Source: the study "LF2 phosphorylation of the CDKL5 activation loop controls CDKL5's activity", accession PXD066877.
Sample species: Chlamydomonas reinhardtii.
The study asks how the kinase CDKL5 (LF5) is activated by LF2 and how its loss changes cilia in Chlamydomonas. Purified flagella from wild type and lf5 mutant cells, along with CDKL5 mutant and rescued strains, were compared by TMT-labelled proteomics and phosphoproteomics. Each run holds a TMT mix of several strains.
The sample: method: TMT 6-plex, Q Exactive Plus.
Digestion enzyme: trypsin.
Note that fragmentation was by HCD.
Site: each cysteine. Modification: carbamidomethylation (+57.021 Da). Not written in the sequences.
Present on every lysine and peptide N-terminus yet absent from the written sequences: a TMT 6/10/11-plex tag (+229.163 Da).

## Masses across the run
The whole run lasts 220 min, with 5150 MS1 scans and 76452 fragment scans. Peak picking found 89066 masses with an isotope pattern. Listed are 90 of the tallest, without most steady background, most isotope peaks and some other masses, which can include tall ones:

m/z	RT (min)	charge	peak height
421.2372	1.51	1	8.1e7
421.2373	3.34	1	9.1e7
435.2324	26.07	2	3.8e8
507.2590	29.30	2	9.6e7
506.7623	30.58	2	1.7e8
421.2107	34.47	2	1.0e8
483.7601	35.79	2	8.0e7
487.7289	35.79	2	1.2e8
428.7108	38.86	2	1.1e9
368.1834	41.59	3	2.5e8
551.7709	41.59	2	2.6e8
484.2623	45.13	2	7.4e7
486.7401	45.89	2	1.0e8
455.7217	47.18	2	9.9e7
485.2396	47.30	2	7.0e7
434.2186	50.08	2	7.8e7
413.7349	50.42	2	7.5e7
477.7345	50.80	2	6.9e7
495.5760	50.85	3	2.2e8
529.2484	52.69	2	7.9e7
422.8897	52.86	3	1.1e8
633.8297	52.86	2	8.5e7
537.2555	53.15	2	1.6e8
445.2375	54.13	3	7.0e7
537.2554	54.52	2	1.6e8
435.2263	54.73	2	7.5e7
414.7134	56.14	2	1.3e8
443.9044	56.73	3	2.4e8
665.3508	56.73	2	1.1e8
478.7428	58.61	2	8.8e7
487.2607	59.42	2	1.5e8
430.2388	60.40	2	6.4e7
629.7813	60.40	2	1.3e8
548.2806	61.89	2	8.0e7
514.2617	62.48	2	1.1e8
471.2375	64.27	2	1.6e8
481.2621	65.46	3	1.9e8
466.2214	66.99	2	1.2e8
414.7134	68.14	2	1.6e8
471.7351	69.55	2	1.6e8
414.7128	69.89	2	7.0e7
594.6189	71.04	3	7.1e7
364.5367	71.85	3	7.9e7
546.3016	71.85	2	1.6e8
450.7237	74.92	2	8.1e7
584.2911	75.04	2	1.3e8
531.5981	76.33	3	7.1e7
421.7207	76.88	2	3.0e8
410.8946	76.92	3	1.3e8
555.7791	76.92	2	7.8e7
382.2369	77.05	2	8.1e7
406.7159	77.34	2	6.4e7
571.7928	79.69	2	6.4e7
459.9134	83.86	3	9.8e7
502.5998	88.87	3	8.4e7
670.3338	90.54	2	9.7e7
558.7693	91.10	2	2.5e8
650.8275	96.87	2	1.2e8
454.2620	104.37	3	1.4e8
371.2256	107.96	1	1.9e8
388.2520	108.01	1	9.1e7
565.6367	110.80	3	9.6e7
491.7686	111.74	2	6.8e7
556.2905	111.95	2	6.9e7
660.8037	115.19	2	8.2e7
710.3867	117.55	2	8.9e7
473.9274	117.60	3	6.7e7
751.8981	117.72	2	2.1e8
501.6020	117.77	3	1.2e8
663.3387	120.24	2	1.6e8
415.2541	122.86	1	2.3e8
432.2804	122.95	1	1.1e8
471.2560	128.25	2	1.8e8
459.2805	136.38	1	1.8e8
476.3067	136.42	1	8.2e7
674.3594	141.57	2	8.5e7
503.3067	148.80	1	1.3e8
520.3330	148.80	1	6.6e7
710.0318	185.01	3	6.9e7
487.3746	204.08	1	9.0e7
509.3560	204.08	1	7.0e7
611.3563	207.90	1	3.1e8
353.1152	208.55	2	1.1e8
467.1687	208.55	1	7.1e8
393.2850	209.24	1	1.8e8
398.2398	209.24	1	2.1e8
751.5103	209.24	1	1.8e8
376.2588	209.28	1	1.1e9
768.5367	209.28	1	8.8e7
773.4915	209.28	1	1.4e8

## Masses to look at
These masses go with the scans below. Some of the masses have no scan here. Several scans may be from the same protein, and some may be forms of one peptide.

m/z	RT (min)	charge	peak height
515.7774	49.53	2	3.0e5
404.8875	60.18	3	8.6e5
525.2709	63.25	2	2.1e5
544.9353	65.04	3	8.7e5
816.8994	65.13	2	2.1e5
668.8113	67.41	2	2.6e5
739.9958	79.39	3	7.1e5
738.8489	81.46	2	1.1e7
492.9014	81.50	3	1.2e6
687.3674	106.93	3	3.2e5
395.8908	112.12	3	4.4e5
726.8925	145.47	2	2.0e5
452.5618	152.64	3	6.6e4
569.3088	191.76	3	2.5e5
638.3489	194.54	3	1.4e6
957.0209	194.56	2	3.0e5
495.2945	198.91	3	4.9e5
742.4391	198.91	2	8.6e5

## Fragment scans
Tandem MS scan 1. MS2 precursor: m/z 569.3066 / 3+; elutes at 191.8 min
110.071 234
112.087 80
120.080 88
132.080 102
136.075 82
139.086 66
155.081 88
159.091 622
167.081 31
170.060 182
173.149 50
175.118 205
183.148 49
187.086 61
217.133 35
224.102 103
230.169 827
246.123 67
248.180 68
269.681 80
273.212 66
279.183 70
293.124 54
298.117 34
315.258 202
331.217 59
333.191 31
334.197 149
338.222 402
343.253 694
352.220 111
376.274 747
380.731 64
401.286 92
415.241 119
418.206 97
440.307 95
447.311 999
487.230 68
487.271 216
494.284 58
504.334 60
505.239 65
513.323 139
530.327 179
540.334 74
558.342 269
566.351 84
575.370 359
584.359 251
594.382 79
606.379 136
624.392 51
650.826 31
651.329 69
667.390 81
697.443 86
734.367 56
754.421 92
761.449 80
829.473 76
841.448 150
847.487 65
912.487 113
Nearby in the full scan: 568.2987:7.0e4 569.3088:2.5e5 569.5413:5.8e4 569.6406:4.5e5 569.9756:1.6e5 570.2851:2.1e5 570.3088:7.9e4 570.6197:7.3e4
Matches:
#1 LPPS(+79.97)PGSWQAK	high
#2 LPPSPGS(+79.97)WQAK	very low
Same sequence; the site is what is uncertain.
Peaks accounted for under the best match: 447.311 (y2) | 230.169 (whole tag) | 376.274 (y1) | 343.253 (b1) | 159.091 (imm W) | 575.370 (y3) | 558.342 (y3-NH3) | 315.258 (a1) | 606.379 (b4-H3PO4) | 440.307 (b2) | 155.081 (internal PG) | 761.449 (y4) | 847.487 (b7-H3PO4)

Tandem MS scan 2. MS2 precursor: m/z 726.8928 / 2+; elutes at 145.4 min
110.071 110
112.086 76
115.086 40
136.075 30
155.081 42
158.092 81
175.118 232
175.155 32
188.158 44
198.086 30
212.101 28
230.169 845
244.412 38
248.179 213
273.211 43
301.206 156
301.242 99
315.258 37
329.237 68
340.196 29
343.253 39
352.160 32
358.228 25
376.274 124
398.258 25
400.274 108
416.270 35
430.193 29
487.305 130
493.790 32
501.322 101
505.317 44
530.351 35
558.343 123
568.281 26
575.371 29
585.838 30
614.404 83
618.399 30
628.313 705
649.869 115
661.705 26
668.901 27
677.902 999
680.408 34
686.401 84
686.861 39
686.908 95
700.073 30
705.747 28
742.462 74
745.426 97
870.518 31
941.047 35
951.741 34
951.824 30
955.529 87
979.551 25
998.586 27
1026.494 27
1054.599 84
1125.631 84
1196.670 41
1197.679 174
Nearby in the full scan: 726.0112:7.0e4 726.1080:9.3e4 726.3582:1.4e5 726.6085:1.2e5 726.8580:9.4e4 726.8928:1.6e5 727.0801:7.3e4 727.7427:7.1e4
Matches:
#1 AVTLQQQLS(+79.97)R	very high
Peaks accounted for: 677.902 (precursor-H3PO4^2) | 230.169 (whole tag) | 175.118 (y1) | 301.206 (b1) | 400.274 (b2) | 501.322 (b3) | 955.529 (y8-H3PO4) | 1054.599 (y9-H3PO4) | 614.404 (b4) | 158.092 (y1-NH3) | 112.086 (imm R-NH3) | 742.462 (b5) | 273.211 (a1) | 870.518 (b6) | 998.586 (b7) | 568.281 (y9-NH3^2)

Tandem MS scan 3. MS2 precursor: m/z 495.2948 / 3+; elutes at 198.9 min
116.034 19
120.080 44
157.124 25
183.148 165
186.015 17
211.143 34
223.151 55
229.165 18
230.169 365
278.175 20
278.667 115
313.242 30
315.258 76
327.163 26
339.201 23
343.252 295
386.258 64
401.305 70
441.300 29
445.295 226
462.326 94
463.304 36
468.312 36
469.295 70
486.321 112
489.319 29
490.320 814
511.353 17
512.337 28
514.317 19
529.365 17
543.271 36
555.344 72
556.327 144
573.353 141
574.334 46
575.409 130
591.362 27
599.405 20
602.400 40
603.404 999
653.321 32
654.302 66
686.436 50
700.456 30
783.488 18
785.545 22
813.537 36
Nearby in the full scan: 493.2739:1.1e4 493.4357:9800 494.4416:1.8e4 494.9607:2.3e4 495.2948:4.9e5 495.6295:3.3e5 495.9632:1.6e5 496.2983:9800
Matches:
#1 LFLPIQKS(+79.97)	very high
Peaks accounted for: 603.404 (b3) | 490.320 (b2) | 230.169 (whole tag) | 343.252 (b1) | 445.295 (y2-H3PO4) | 183.148 (internal LP-CO) | 573.353 (y3-H3PO4) | 575.409 (a3) | 486.321 (internal QK) | 462.326 (a2) | 315.258 (a1) | 654.302 (y3-NH3) | 223.151 (y2-H3PO4^2) | 686.436 (y4-H3PO4) | 120.080 (imm F) | 543.271 (y2) | 813.537 (b5) | 211.143 (internal LP) | 653.321 (y3-H2O) | 700.456 (b4) | 327.163 (y3-H2O^2) | 339.201 (internal PIQ) | 785.545 (a5) | 599.405 (internal IQK) | 783.488 (y5-H3PO4) | 186.015 (y1)

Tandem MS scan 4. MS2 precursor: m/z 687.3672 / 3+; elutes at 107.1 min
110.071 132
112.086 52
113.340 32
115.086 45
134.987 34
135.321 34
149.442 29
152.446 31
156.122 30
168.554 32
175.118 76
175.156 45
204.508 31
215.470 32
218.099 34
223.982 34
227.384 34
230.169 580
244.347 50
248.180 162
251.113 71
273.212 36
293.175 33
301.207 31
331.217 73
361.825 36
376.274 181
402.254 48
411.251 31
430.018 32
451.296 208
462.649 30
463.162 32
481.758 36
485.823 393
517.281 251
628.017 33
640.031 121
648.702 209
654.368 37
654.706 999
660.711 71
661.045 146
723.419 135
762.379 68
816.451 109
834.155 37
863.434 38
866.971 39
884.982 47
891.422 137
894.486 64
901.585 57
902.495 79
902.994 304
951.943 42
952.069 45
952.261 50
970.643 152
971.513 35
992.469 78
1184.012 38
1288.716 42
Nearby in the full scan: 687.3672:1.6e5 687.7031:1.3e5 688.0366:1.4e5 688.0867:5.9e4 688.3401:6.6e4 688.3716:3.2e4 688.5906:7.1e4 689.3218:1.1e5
Matches:
#1 TADGSTETPS(+79.97)AKK	very high
Peaks accounted for: 654.706 (precursor-H3PO4^3) | 230.169 (whole tag) | 485.823 (y5-H3PO4^2) | 517.281 (b3) | 376.274 (y1) | 970.643 (y5-H3PO4) | 891.422 (b7) | 723.419 (y10-H3PO4^2) | 816.451 (y12-H3PO4^2) | 992.469 (b8) | 331.217 (b1) | 762.379 (b6) | 402.254 (b2)

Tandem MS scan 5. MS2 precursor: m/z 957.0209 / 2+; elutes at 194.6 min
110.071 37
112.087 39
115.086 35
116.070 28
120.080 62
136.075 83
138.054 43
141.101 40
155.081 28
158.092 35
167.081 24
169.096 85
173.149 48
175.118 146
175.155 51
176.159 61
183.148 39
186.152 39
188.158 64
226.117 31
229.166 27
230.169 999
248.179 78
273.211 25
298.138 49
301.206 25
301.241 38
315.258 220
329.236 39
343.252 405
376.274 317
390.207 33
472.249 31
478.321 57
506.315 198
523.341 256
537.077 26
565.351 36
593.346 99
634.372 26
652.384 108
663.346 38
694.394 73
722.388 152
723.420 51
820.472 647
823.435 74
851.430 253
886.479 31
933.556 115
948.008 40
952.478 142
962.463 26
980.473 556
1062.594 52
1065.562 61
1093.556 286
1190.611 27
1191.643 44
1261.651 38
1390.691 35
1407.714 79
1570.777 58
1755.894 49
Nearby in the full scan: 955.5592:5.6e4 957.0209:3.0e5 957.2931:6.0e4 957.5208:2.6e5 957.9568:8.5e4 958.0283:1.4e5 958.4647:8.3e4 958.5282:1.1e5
Matches:
#1 LYSEEELPAEFK	very high
Peaks accounted for: 230.169 (whole tag) | 820.472 (y5) | 980.473 (b6) | 343.252 (b1) | 376.274 (y1) | 1093.556 (b7) | 523.341 (y2) | 851.430 (b5) | 315.258 (a1) | 506.315 (b2) | 722.388 (b4) | 952.478 (a6) | 933.556 (y6) | 652.384 (y3) | 593.346 (b3) | 169.096 (internal PA) | 136.075 (imm Y) | 1407.714 (y10) | 823.435 (a5) | 694.394 (a4) | 120.080 (imm F) | 1065.562 (a7) | 1570.777 (y11) | 478.321 (a2) | 1062.594 (y7) | 723.420 (y4) | 298.138 (internal PAE) | 1191.643 (y8) | 141.101 (internal PA-CO) | 948.008 (precursor-H2O^2) | 1261.651 (b9) | 565.351 (a3) | 1390.691 (b10) | 1190.611 (b8) | 962.463 (b6-H2O) | 634.372 (y3-H2O)

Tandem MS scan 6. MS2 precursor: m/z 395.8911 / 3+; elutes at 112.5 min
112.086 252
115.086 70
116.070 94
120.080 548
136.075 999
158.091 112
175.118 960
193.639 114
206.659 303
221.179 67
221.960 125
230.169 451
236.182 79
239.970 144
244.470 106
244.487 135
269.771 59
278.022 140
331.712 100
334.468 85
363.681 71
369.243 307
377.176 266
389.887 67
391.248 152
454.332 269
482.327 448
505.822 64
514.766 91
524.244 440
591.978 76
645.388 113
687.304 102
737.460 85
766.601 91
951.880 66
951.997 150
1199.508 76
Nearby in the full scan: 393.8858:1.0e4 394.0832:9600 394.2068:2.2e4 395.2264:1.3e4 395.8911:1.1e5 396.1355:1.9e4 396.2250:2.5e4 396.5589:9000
Matches:
#1 RIYFSDR	very high
Peaks accounted for: 136.075 (imm Y) | 175.118 (y1) | 120.080 (imm F) | 230.169 (whole tag) | 482.327 (b2-NH3) | 524.244 (y4) | 377.176 (y3) | 112.086 (imm R-NH3) | 193.639 (b1^2) | 645.388 (b3-NH3) | 158.091 (y1-NH3) | 687.304 (y5) | 331.712 (b3^2) | 389.887 (precursor-H2O^3)

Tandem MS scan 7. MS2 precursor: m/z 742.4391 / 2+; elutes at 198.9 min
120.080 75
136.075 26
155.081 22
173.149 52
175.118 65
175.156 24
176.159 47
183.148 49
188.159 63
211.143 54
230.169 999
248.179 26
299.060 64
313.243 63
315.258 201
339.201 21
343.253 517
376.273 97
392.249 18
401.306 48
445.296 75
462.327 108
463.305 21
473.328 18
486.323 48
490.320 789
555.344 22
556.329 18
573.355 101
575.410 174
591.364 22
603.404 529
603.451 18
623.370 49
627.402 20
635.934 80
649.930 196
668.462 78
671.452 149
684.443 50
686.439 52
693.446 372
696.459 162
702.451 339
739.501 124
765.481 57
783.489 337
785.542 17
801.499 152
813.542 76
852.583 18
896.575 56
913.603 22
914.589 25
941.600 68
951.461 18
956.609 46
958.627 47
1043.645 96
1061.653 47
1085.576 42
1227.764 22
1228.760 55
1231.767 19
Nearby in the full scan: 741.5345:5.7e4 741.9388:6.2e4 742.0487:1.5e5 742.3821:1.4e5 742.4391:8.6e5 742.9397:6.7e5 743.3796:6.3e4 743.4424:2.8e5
Same neutral mass as scan 3, in a different charge state and at about the same time. Shared peaks include scan 3's b1, b2, b3 and b5.
Matches:
#1 LFLPIQKS(+79.97)	very high
Peaks accounted for: 230.169 (whole tag) | 490.320 (b2) | 603.404 (b3) | 343.253 (b1) | 693.446 (precursor-H3PO4^2) | 783.489 (y5-H3PO4) | 315.258 (a1) | 649.930 (b7^2) | 575.410 (a3) | 696.459 (internal PIQK) | 462.327 (a2) | 573.355 (y3-H3PO4) | 1043.645 (y7-H3PO4) | 813.542 (b5) | 120.080 (imm F) | 445.296 (y2-H3PO4) | 941.600 (b6) | 896.575 (y6-H3PO4) | 211.143 (internal LP) | 686.439 (y4-H3PO4) | 183.148 (internal LP-CO) | 486.323 (internal QK) | 913.603 (a6) | 339.201 (internal PIQ) | 392.249 (y5-H3PO4^2) | 785.542 (a5)

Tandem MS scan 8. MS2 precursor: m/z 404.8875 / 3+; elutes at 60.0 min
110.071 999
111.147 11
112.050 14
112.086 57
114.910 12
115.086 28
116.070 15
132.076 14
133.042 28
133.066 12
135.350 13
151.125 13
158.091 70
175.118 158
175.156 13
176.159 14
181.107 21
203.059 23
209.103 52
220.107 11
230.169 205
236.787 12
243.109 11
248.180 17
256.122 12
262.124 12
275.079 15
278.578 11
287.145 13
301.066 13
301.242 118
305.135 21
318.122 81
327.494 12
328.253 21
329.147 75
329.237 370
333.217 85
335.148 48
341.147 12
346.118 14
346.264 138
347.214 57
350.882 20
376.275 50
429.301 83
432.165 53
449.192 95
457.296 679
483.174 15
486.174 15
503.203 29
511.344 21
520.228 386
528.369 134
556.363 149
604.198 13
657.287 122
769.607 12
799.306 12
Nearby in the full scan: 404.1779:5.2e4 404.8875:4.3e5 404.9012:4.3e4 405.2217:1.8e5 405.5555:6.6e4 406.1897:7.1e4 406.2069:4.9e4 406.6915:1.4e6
Matches:
#1 VQVHANCR	very high
Peaks accounted for: 110.071 (imm H) | 457.296 (b2) | 520.228 (y4) | 329.237 (b1) | 230.169 (whole tag) | 175.118 (y1) | 556.363 (b3) | 528.369 (a3) | 657.287 (y5) | 301.242 (a1) | 449.192 (y3) | 429.301 (a2) | 318.122 (y2-NH3) | 329.147 (y5^2) | 158.091 (y1-NH3) | 112.086 (imm R-NH3) | 347.214 (b4^2) | 432.165 (y3-NH3) | 209.103 (internal HA) | 335.148 (y2) | 503.203 (y4-NH3) | 133.042 (imm C(cam)) | 181.107 (internal HA-CO) | 275.079 (internal NC) | 483.174 (internal HANC) | 346.118 (internal ANC)

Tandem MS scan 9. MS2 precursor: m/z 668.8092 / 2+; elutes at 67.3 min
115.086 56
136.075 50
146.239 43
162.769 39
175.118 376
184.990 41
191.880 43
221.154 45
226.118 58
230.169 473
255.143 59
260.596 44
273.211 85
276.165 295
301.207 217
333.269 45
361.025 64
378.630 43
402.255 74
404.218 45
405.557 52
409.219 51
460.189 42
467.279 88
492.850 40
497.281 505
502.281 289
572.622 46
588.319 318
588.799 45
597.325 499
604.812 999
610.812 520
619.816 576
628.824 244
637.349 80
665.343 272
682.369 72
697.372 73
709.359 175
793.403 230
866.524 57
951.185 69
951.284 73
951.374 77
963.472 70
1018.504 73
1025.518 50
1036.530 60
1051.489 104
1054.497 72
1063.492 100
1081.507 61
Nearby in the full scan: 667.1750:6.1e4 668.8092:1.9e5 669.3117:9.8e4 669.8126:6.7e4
Matches:
#1 ASNYQST(+79.97)TR	moderate
#2 ASNYQS(+79.97)TTR	very low
Same sequence; the site is what is uncertain.
Peaks accounted for under the best match: 619.816 (precursor-H3PO4^2) | 230.169 (whole tag) | 175.118 (y1) | 276.165 (y2) | 502.281 (b3) | 665.343 (b4) | 793.403 (b5) | 301.207 (b1) | 273.211 (a1) | 637.349 (a4) | 963.472 (b7-H3PO4) | 136.075 (imm Y)

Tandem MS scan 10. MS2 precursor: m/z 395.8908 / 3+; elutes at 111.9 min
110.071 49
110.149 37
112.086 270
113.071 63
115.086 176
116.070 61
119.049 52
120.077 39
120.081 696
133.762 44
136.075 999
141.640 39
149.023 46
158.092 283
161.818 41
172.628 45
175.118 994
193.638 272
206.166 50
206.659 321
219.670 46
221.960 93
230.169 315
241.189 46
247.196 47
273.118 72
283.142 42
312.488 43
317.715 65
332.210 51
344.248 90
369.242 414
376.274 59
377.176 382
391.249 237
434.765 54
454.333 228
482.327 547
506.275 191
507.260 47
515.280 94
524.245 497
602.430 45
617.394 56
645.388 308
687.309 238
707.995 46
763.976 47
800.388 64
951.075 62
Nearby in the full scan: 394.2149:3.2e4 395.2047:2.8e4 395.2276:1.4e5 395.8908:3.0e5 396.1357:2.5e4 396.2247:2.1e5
Same precursor as scan 6. Recurring here: scan 6's b1^2, y1, y3, y4 and y5.
Matches:
#1 RIYFSDR	very high
Peaks accounted for: 136.075 (imm Y) | 175.118 (y1) | 120.081 (imm F) | 482.327 (b2-NH3) | 524.245 (y4) | 377.176 (y3) | 230.169 (whole tag) | 645.388 (b3-NH3) | 158.092 (y1-NH3) | 193.638 (b1^2) | 112.086 (imm R-NH3) | 687.309 (y5) | 506.275 (b6^2) | 273.118 (y2-NH3) | 800.388 (y6)

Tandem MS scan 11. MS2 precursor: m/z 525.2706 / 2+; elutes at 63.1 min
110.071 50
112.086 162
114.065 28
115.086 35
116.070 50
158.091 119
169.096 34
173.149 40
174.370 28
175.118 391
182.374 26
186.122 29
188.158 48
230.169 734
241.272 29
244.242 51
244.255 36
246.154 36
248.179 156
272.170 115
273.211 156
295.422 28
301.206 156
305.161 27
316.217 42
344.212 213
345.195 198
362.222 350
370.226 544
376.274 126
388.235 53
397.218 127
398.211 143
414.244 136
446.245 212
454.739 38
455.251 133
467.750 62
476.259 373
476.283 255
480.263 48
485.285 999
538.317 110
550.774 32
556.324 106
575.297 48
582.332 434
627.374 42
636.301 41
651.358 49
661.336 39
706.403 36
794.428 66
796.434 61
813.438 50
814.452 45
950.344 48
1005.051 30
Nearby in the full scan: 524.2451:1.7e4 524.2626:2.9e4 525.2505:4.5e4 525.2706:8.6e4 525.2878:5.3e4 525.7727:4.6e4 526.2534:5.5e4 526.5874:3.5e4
Matches:
#1 AS(+79.97)PAPAAR	high
Peaks accounted for: 485.285 (y5) | 230.169 (whole tag) | 370.226 (b2-H3PO4) | 582.332 (y6) | 175.118 (y1) | 476.283 (precursor-H3PO4^2) | 112.086 (imm R-NH3) | 301.206 (b1) | 273.211 (a1) | 414.244 (y4) | 397.218 (y4-NH3) | 158.091 (y1-NH3) | 538.317 (b4-H3PO4) | 651.358 (y7-H3PO4) | 706.403 (b6-H3PO4) | 246.154 (y2) | 169.096 (internal PA)

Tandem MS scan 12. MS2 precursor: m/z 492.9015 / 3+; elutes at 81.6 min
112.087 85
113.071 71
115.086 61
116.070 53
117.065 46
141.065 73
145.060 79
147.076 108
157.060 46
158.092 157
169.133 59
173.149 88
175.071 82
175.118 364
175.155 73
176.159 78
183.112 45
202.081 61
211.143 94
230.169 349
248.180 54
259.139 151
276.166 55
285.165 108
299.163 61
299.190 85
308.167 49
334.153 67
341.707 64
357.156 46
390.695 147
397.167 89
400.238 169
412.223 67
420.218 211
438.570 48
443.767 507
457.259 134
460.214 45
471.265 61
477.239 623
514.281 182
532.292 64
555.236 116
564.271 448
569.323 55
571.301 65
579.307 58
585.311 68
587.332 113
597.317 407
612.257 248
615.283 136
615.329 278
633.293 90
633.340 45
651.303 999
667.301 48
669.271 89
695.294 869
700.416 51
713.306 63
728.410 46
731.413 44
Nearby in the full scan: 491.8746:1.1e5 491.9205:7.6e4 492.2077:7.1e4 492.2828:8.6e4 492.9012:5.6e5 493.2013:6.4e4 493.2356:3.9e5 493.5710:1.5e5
Matches:
#1 S(+79.97)TGGTISSGGSTR	high
#2 ST(+79.97)GGTISSGGSTR	very low
Same sequence; the site is what is uncertain.
Peaks accounted for under the best match: 651.303 (y7) | 695.294 (b5-H2O) | 477.239 (y5) | 564.271 (y6) | 175.118 (y1) | 230.169 (whole tag) | 615.329 (b5-H3PO4) | 612.257 (b4) | 420.218 (y4) | 514.281 (b4-H3PO4) | 400.238 (b2-H3PO4) | 158.092 (y1-NH3) | 259.139 (y2-NH3) | 457.259 (b3-H3PO4) | 555.236 (b3) | 147.076 (internal SS-CO) | 633.293 (y7-H2O) | 397.167 (b1) | 112.087 (imm R-NH3) | 175.071 (internal SS) | 145.060 (internal SG) | 713.306 (b5) | 202.081 (internal SGG) | 276.166 (y2) | 728.410 (b6-H3PO4) | 117.065 (internal SG-CO) | 157.060 (internal SS-H2O) | 460.214 (y5-NH3)

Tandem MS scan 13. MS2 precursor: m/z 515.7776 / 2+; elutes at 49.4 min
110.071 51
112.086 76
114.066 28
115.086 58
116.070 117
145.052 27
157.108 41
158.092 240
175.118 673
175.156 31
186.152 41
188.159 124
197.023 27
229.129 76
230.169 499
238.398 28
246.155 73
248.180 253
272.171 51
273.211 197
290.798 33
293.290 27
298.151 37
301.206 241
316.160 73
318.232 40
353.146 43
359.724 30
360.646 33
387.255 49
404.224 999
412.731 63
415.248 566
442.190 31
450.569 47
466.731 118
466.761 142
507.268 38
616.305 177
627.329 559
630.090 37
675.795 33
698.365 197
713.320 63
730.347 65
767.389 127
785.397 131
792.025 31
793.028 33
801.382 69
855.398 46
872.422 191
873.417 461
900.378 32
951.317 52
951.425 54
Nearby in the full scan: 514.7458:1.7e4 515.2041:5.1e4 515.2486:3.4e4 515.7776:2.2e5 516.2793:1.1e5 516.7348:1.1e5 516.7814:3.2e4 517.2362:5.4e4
Matches:
#1 ANPDASAR	very high
Peaks accounted for: 404.224 (y4) | 175.118 (y1) | 415.248 (b2) | 627.329 (b4) | 230.169 (whole tag) | 301.206 (b1) | 158.092 (y1-NH3) | 273.211 (a1) | 698.365 (b5) | 616.305 (y6) | 785.397 (b6) | 767.389 (b6-H2O) | 229.129 (y2-NH3) | 112.086 (imm R-NH3) | 316.160 (y3-NH3) | 246.155 (y2) | 730.347 (y7) | 713.320 (y7-NH3) | 387.255 (a2) | 157.108 (y1-H2O) | 507.268 (precursor-NH3^2) | 442.190 (internal PDASA)

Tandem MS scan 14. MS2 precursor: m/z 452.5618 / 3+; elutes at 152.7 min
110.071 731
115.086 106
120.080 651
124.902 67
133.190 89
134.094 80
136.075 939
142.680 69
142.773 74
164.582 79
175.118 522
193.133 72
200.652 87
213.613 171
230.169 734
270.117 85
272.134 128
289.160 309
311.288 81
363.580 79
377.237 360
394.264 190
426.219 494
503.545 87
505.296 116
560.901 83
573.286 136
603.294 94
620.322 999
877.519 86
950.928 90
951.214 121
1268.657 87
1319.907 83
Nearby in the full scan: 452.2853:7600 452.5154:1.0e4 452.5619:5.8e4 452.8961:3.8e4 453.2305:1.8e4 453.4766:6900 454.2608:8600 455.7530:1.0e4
Matches:
#1 FQDYFHNR	very high
Peaks accounted for: 620.322 (b3) | 136.075 (imm Y) | 230.169 (whole tag) | 110.071 (imm H) | 120.080 (imm F) | 175.118 (y1) | 426.219 (y3) | 377.237 (b1) | 289.160 (y2) | 213.613 (y3^2) | 573.286 (y4) | 272.134 (y2-NH3) | 505.296 (b2) | 603.294 (b3-NH3)

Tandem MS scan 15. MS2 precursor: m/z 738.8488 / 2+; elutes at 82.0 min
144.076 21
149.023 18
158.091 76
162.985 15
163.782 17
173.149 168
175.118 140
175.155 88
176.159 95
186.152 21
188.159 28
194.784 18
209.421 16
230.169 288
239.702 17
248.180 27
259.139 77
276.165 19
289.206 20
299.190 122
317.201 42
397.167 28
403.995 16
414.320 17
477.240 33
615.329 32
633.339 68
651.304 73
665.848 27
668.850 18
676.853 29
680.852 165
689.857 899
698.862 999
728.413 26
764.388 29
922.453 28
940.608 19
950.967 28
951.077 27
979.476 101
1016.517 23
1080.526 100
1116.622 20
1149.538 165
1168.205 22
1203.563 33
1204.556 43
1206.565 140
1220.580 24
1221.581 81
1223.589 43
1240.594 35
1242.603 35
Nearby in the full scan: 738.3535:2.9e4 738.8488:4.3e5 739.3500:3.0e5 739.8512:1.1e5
Same neutral mass as scan 12, in a different charge state and at about the same time. Recurring here: that scan's b1, y1, y2, y5 and y7.
Matches:
#1 S(+79.97)TGGTISSGGSTR	very high
Peaks accounted for: 689.857 (precursor-H3PO4^2) | 230.169 (whole tag) | 175.118 (y1) | 979.476 (y11) | 1080.526 (y12) | 259.139 (y2-NH3) | 158.091 (y1-NH3) | 651.304 (y7) | 477.240 (y5) | 615.329 (b5-H3PO4) | 764.388 (y8) | 397.167 (b1) | 922.453 (y10) | 728.413 (b6-H3PO4) | 1016.517 (b10-H3PO4) | 276.165 (y2)

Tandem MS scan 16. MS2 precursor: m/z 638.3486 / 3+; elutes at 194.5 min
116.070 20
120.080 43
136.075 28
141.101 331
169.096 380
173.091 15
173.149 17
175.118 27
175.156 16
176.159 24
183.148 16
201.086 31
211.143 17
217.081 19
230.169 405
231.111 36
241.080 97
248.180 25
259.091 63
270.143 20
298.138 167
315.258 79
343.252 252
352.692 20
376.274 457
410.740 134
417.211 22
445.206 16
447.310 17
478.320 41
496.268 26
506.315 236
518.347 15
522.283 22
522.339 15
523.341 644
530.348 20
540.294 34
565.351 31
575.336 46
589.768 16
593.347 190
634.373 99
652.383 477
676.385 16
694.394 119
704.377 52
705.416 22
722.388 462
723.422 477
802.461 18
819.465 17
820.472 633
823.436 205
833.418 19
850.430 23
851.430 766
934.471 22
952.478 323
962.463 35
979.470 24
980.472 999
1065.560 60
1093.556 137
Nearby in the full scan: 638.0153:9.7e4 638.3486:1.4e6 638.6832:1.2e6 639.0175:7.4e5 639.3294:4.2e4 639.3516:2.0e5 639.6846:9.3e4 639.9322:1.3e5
Same neutral mass as scan 5, in a different charge state and at about the same time. Shared peaks include scan 5's b5, b6, b7, y1, y2, y3, y4 and y5.
Matches:
#1 LYSEEELPAEFK	very high
Peaks accounted for: 980.472 (b6) | 851.430 (b5) | 523.341 (y2) | 820.472 (y5) | 652.383 (y3) | 723.422 (y4) | 722.388 (b4) | 376.274 (y1) | 230.169 (whole tag) | 169.096 (internal PA) | 141.101 (internal PA-CO) | 952.478 (a6) | 343.252 (b1) | 506.315 (b2) | 823.436 (a5) | 593.347 (b3) | 298.138 (internal PAE) | 1093.556 (b7) | 410.740 (y5^2) | 694.394 (a4) | 634.373 (y3-H2O) | 241.080 (internal EE-H2O) | 315.258 (a1) | 259.091 (internal EE) | 1065.560 (a7) | 704.377 (b4-H2O) | 575.336 (b3-H2O) | 120.080 (imm F) | 478.320 (a2) | 962.463 (b6-H2O) | 201.086 (internal AE) | 565.351 (a3) | 136.075 (imm Y) | 705.416 (y4-H2O) | 217.081 (internal SE) | 833.418 (b5-H2O) | 802.461 (y5-H2O) | 211.143 (internal LP) | 445.206 (internal PAEF) | 183.148 (internal LP-CO) | 173.091 (internal AE-CO)

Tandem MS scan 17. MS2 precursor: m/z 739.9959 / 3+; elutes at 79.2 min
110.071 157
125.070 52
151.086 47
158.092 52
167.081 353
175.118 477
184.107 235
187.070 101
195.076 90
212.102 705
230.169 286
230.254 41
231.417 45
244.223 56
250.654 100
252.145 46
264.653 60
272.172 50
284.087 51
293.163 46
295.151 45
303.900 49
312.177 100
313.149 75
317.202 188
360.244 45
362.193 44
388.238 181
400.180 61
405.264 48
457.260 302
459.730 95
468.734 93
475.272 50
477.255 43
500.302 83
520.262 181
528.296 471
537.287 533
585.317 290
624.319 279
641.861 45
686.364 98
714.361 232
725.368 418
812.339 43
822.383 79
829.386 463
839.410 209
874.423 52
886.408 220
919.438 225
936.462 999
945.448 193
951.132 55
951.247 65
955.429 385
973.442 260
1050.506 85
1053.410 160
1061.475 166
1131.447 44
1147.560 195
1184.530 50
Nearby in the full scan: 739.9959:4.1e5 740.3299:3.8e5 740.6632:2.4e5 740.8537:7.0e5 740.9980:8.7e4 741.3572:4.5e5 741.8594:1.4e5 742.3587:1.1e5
Matches:
#1 SAS(+79.97)AGEDGSPNPNTSPQHR	very high
Peaks accounted for: 936.462 (y8) | 212.102 (internal PN) | 537.287 (y4) | 175.118 (y1) | 528.296 (b4-H3PO4) | 829.386 (b7-H3PO4) | 725.368 (y6) | 457.260 (b3-H3PO4) | 585.317 (b5-H3PO4) | 230.169 (whole tag) | 624.319 (y5) | 973.442 (b9-H3PO4) | 184.107 (internal PN-CO) | 714.361 (b6-H3PO4) | 919.438 (y8-NH3) | 886.408 (b8-H3PO4) | 839.410 (y7) | 1147.560 (y10) | 317.202 (b1) | 388.238 (b2) | 520.262 (y4-NH3) | 1053.410 (b9-H2O) | 110.071 (imm H) | 187.070 (internal GE) | 312.177 (y2) | 459.730 (y8-H2O^2) | 468.734 (y8^2) | 1050.506 (y9) | 822.383 (y7-NH3) | 313.149 (internal PNT) | 400.180 (internal PNTS) | 158.092 (y1-NH3) | 1184.530 (b11-H3PO4) | 360.244 (a2) | 295.151 (y2-NH3) | 812.339 (b6)

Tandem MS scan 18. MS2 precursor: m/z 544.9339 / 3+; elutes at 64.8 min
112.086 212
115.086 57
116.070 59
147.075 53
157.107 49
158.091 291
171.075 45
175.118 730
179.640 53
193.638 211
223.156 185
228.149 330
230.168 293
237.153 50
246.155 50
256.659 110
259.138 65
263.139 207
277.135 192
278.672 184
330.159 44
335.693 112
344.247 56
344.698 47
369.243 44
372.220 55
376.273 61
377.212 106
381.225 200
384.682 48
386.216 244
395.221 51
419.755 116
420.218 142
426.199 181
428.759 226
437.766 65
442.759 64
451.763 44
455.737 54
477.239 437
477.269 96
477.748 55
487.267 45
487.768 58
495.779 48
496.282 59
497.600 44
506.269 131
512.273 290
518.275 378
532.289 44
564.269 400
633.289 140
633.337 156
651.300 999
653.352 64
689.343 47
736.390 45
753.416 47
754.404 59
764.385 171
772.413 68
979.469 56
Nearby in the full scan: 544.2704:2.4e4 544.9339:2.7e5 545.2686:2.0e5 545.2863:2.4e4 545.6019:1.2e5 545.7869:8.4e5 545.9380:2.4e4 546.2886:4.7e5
Compared with scan 15, the neutral mass is about 156.10 Da heavier. Recurring here: scan 15's y1, y5, y7, y8 and y11.
Matches:
#1 RS(+79.97)TGGTISSGGSTR	high
#2 RST(+79.97)GGTISSGGSTR	very low
Same sequence; the site is what is uncertain.
Peaks accounted for under the best match: 651.300 (y7) | 175.118 (y1) | 477.239 (y5) | 564.269 (y6) | 228.149 (b2-H3PO4^2) | 230.168 (whole tag) | 158.091 (y1-NH3) | 512.273 (precursor-H3PO4^3) | 386.216 (b6-H3PO4^2) | 112.086 (imm R-NH3) | 193.638 (b1^2) | 277.135 (b2^2) | 278.672 (b3-H3PO4^2) | 426.199 (b6-H2O^2) | 764.385 (y8) | 420.218 (y4) | 633.289 (y7-H2O) | 335.693 (b5-H3PO4^2) | 259.138 (y2-NH3) | 442.759 (b7-H3PO4^2) | 979.469 (y11) | 157.107 (y1-H2O) | 384.682 (b5^2)

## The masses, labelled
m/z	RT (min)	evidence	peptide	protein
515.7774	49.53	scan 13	ANPDASAR	E1 ubiquitin-activating enzyme (A8J1C1)
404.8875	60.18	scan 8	VQVHANCR	CFAP20
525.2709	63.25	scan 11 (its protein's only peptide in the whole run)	AS(+79.97)PAPAAR	Uncharacterized protein (A0A2K3CY45) (rests on one peptide)
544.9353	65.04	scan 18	RS(+79.97)TGGTISSGGSTR (site uncertain)	Uncharacterized protein (A0A2K3DJ93)
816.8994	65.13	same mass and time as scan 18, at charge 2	RS(+79.97)TGGTISSGGSTR (site uncertain)	Uncharacterized protein (A0A2K3DJ93)
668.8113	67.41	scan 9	ASNYQST(+79.97)TR (site uncertain)	CFAP20
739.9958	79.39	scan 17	SAS(+79.97)AGEDGSPNPNTSPQHR	Uncharacterized protein (A0A2K3DJ93)
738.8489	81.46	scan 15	S(+79.97)TGGTISSGGSTR	Uncharacterized protein (A0A2K3DJ93)
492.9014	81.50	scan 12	S(+79.97)TGGTISSGGSTR (site uncertain)	Uncharacterized protein (A0A2K3DJ93)
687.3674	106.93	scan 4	TADGSTETPS(+79.97)AKK	E1 ubiquitin-activating enzyme (A8J1C1)
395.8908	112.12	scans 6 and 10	RIYFSDR	CFAP20
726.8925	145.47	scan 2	AVTLQQQLS(+79.97)R	Uncharacterized protein (A0A2K3DJ93)
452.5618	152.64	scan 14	FQDYFHNR	E1 ubiquitin-activating enzyme (A8J1C1)
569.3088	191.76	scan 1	LPPS(+79.97)PGSWQAK (site uncertain)	Uncharacterized protein (A0A2K3DJ93)
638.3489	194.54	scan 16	LYSEEELPAEFK	CFAP20
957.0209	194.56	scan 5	LYSEEELPAEFK	CFAP20
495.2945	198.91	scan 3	LFLPIQKS(+79.97)	CFAP20
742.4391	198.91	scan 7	LFLPIQKS(+79.97)	CFAP20

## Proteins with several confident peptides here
- Scans 1, 2, 12, 15, 17 and 18: 5 peptides of Uncharacterized protein (CHLRE_07g324350v5, A0A2K3DJ93). These scans cover residues 119-129, 153-185 and 436-445 of its 534 residues.
- Scans 3, 5, 6, 7, 8, 9, 10 and 16: 5 peptides of Cilia- and flagella-associated protein 20 (CFAP20, A8IU92). These scans cover residues 105-113, 154-161 and 164-190 of its 190 residues.
- Scans 4, 13 and 14: 3 peptides of E1 ubiquitin-activating enzyme (CHLRE_09g386400v5, A8J1C1). These scans cover residues 5-17, 679-686 and 715-722 of its 1061 residues.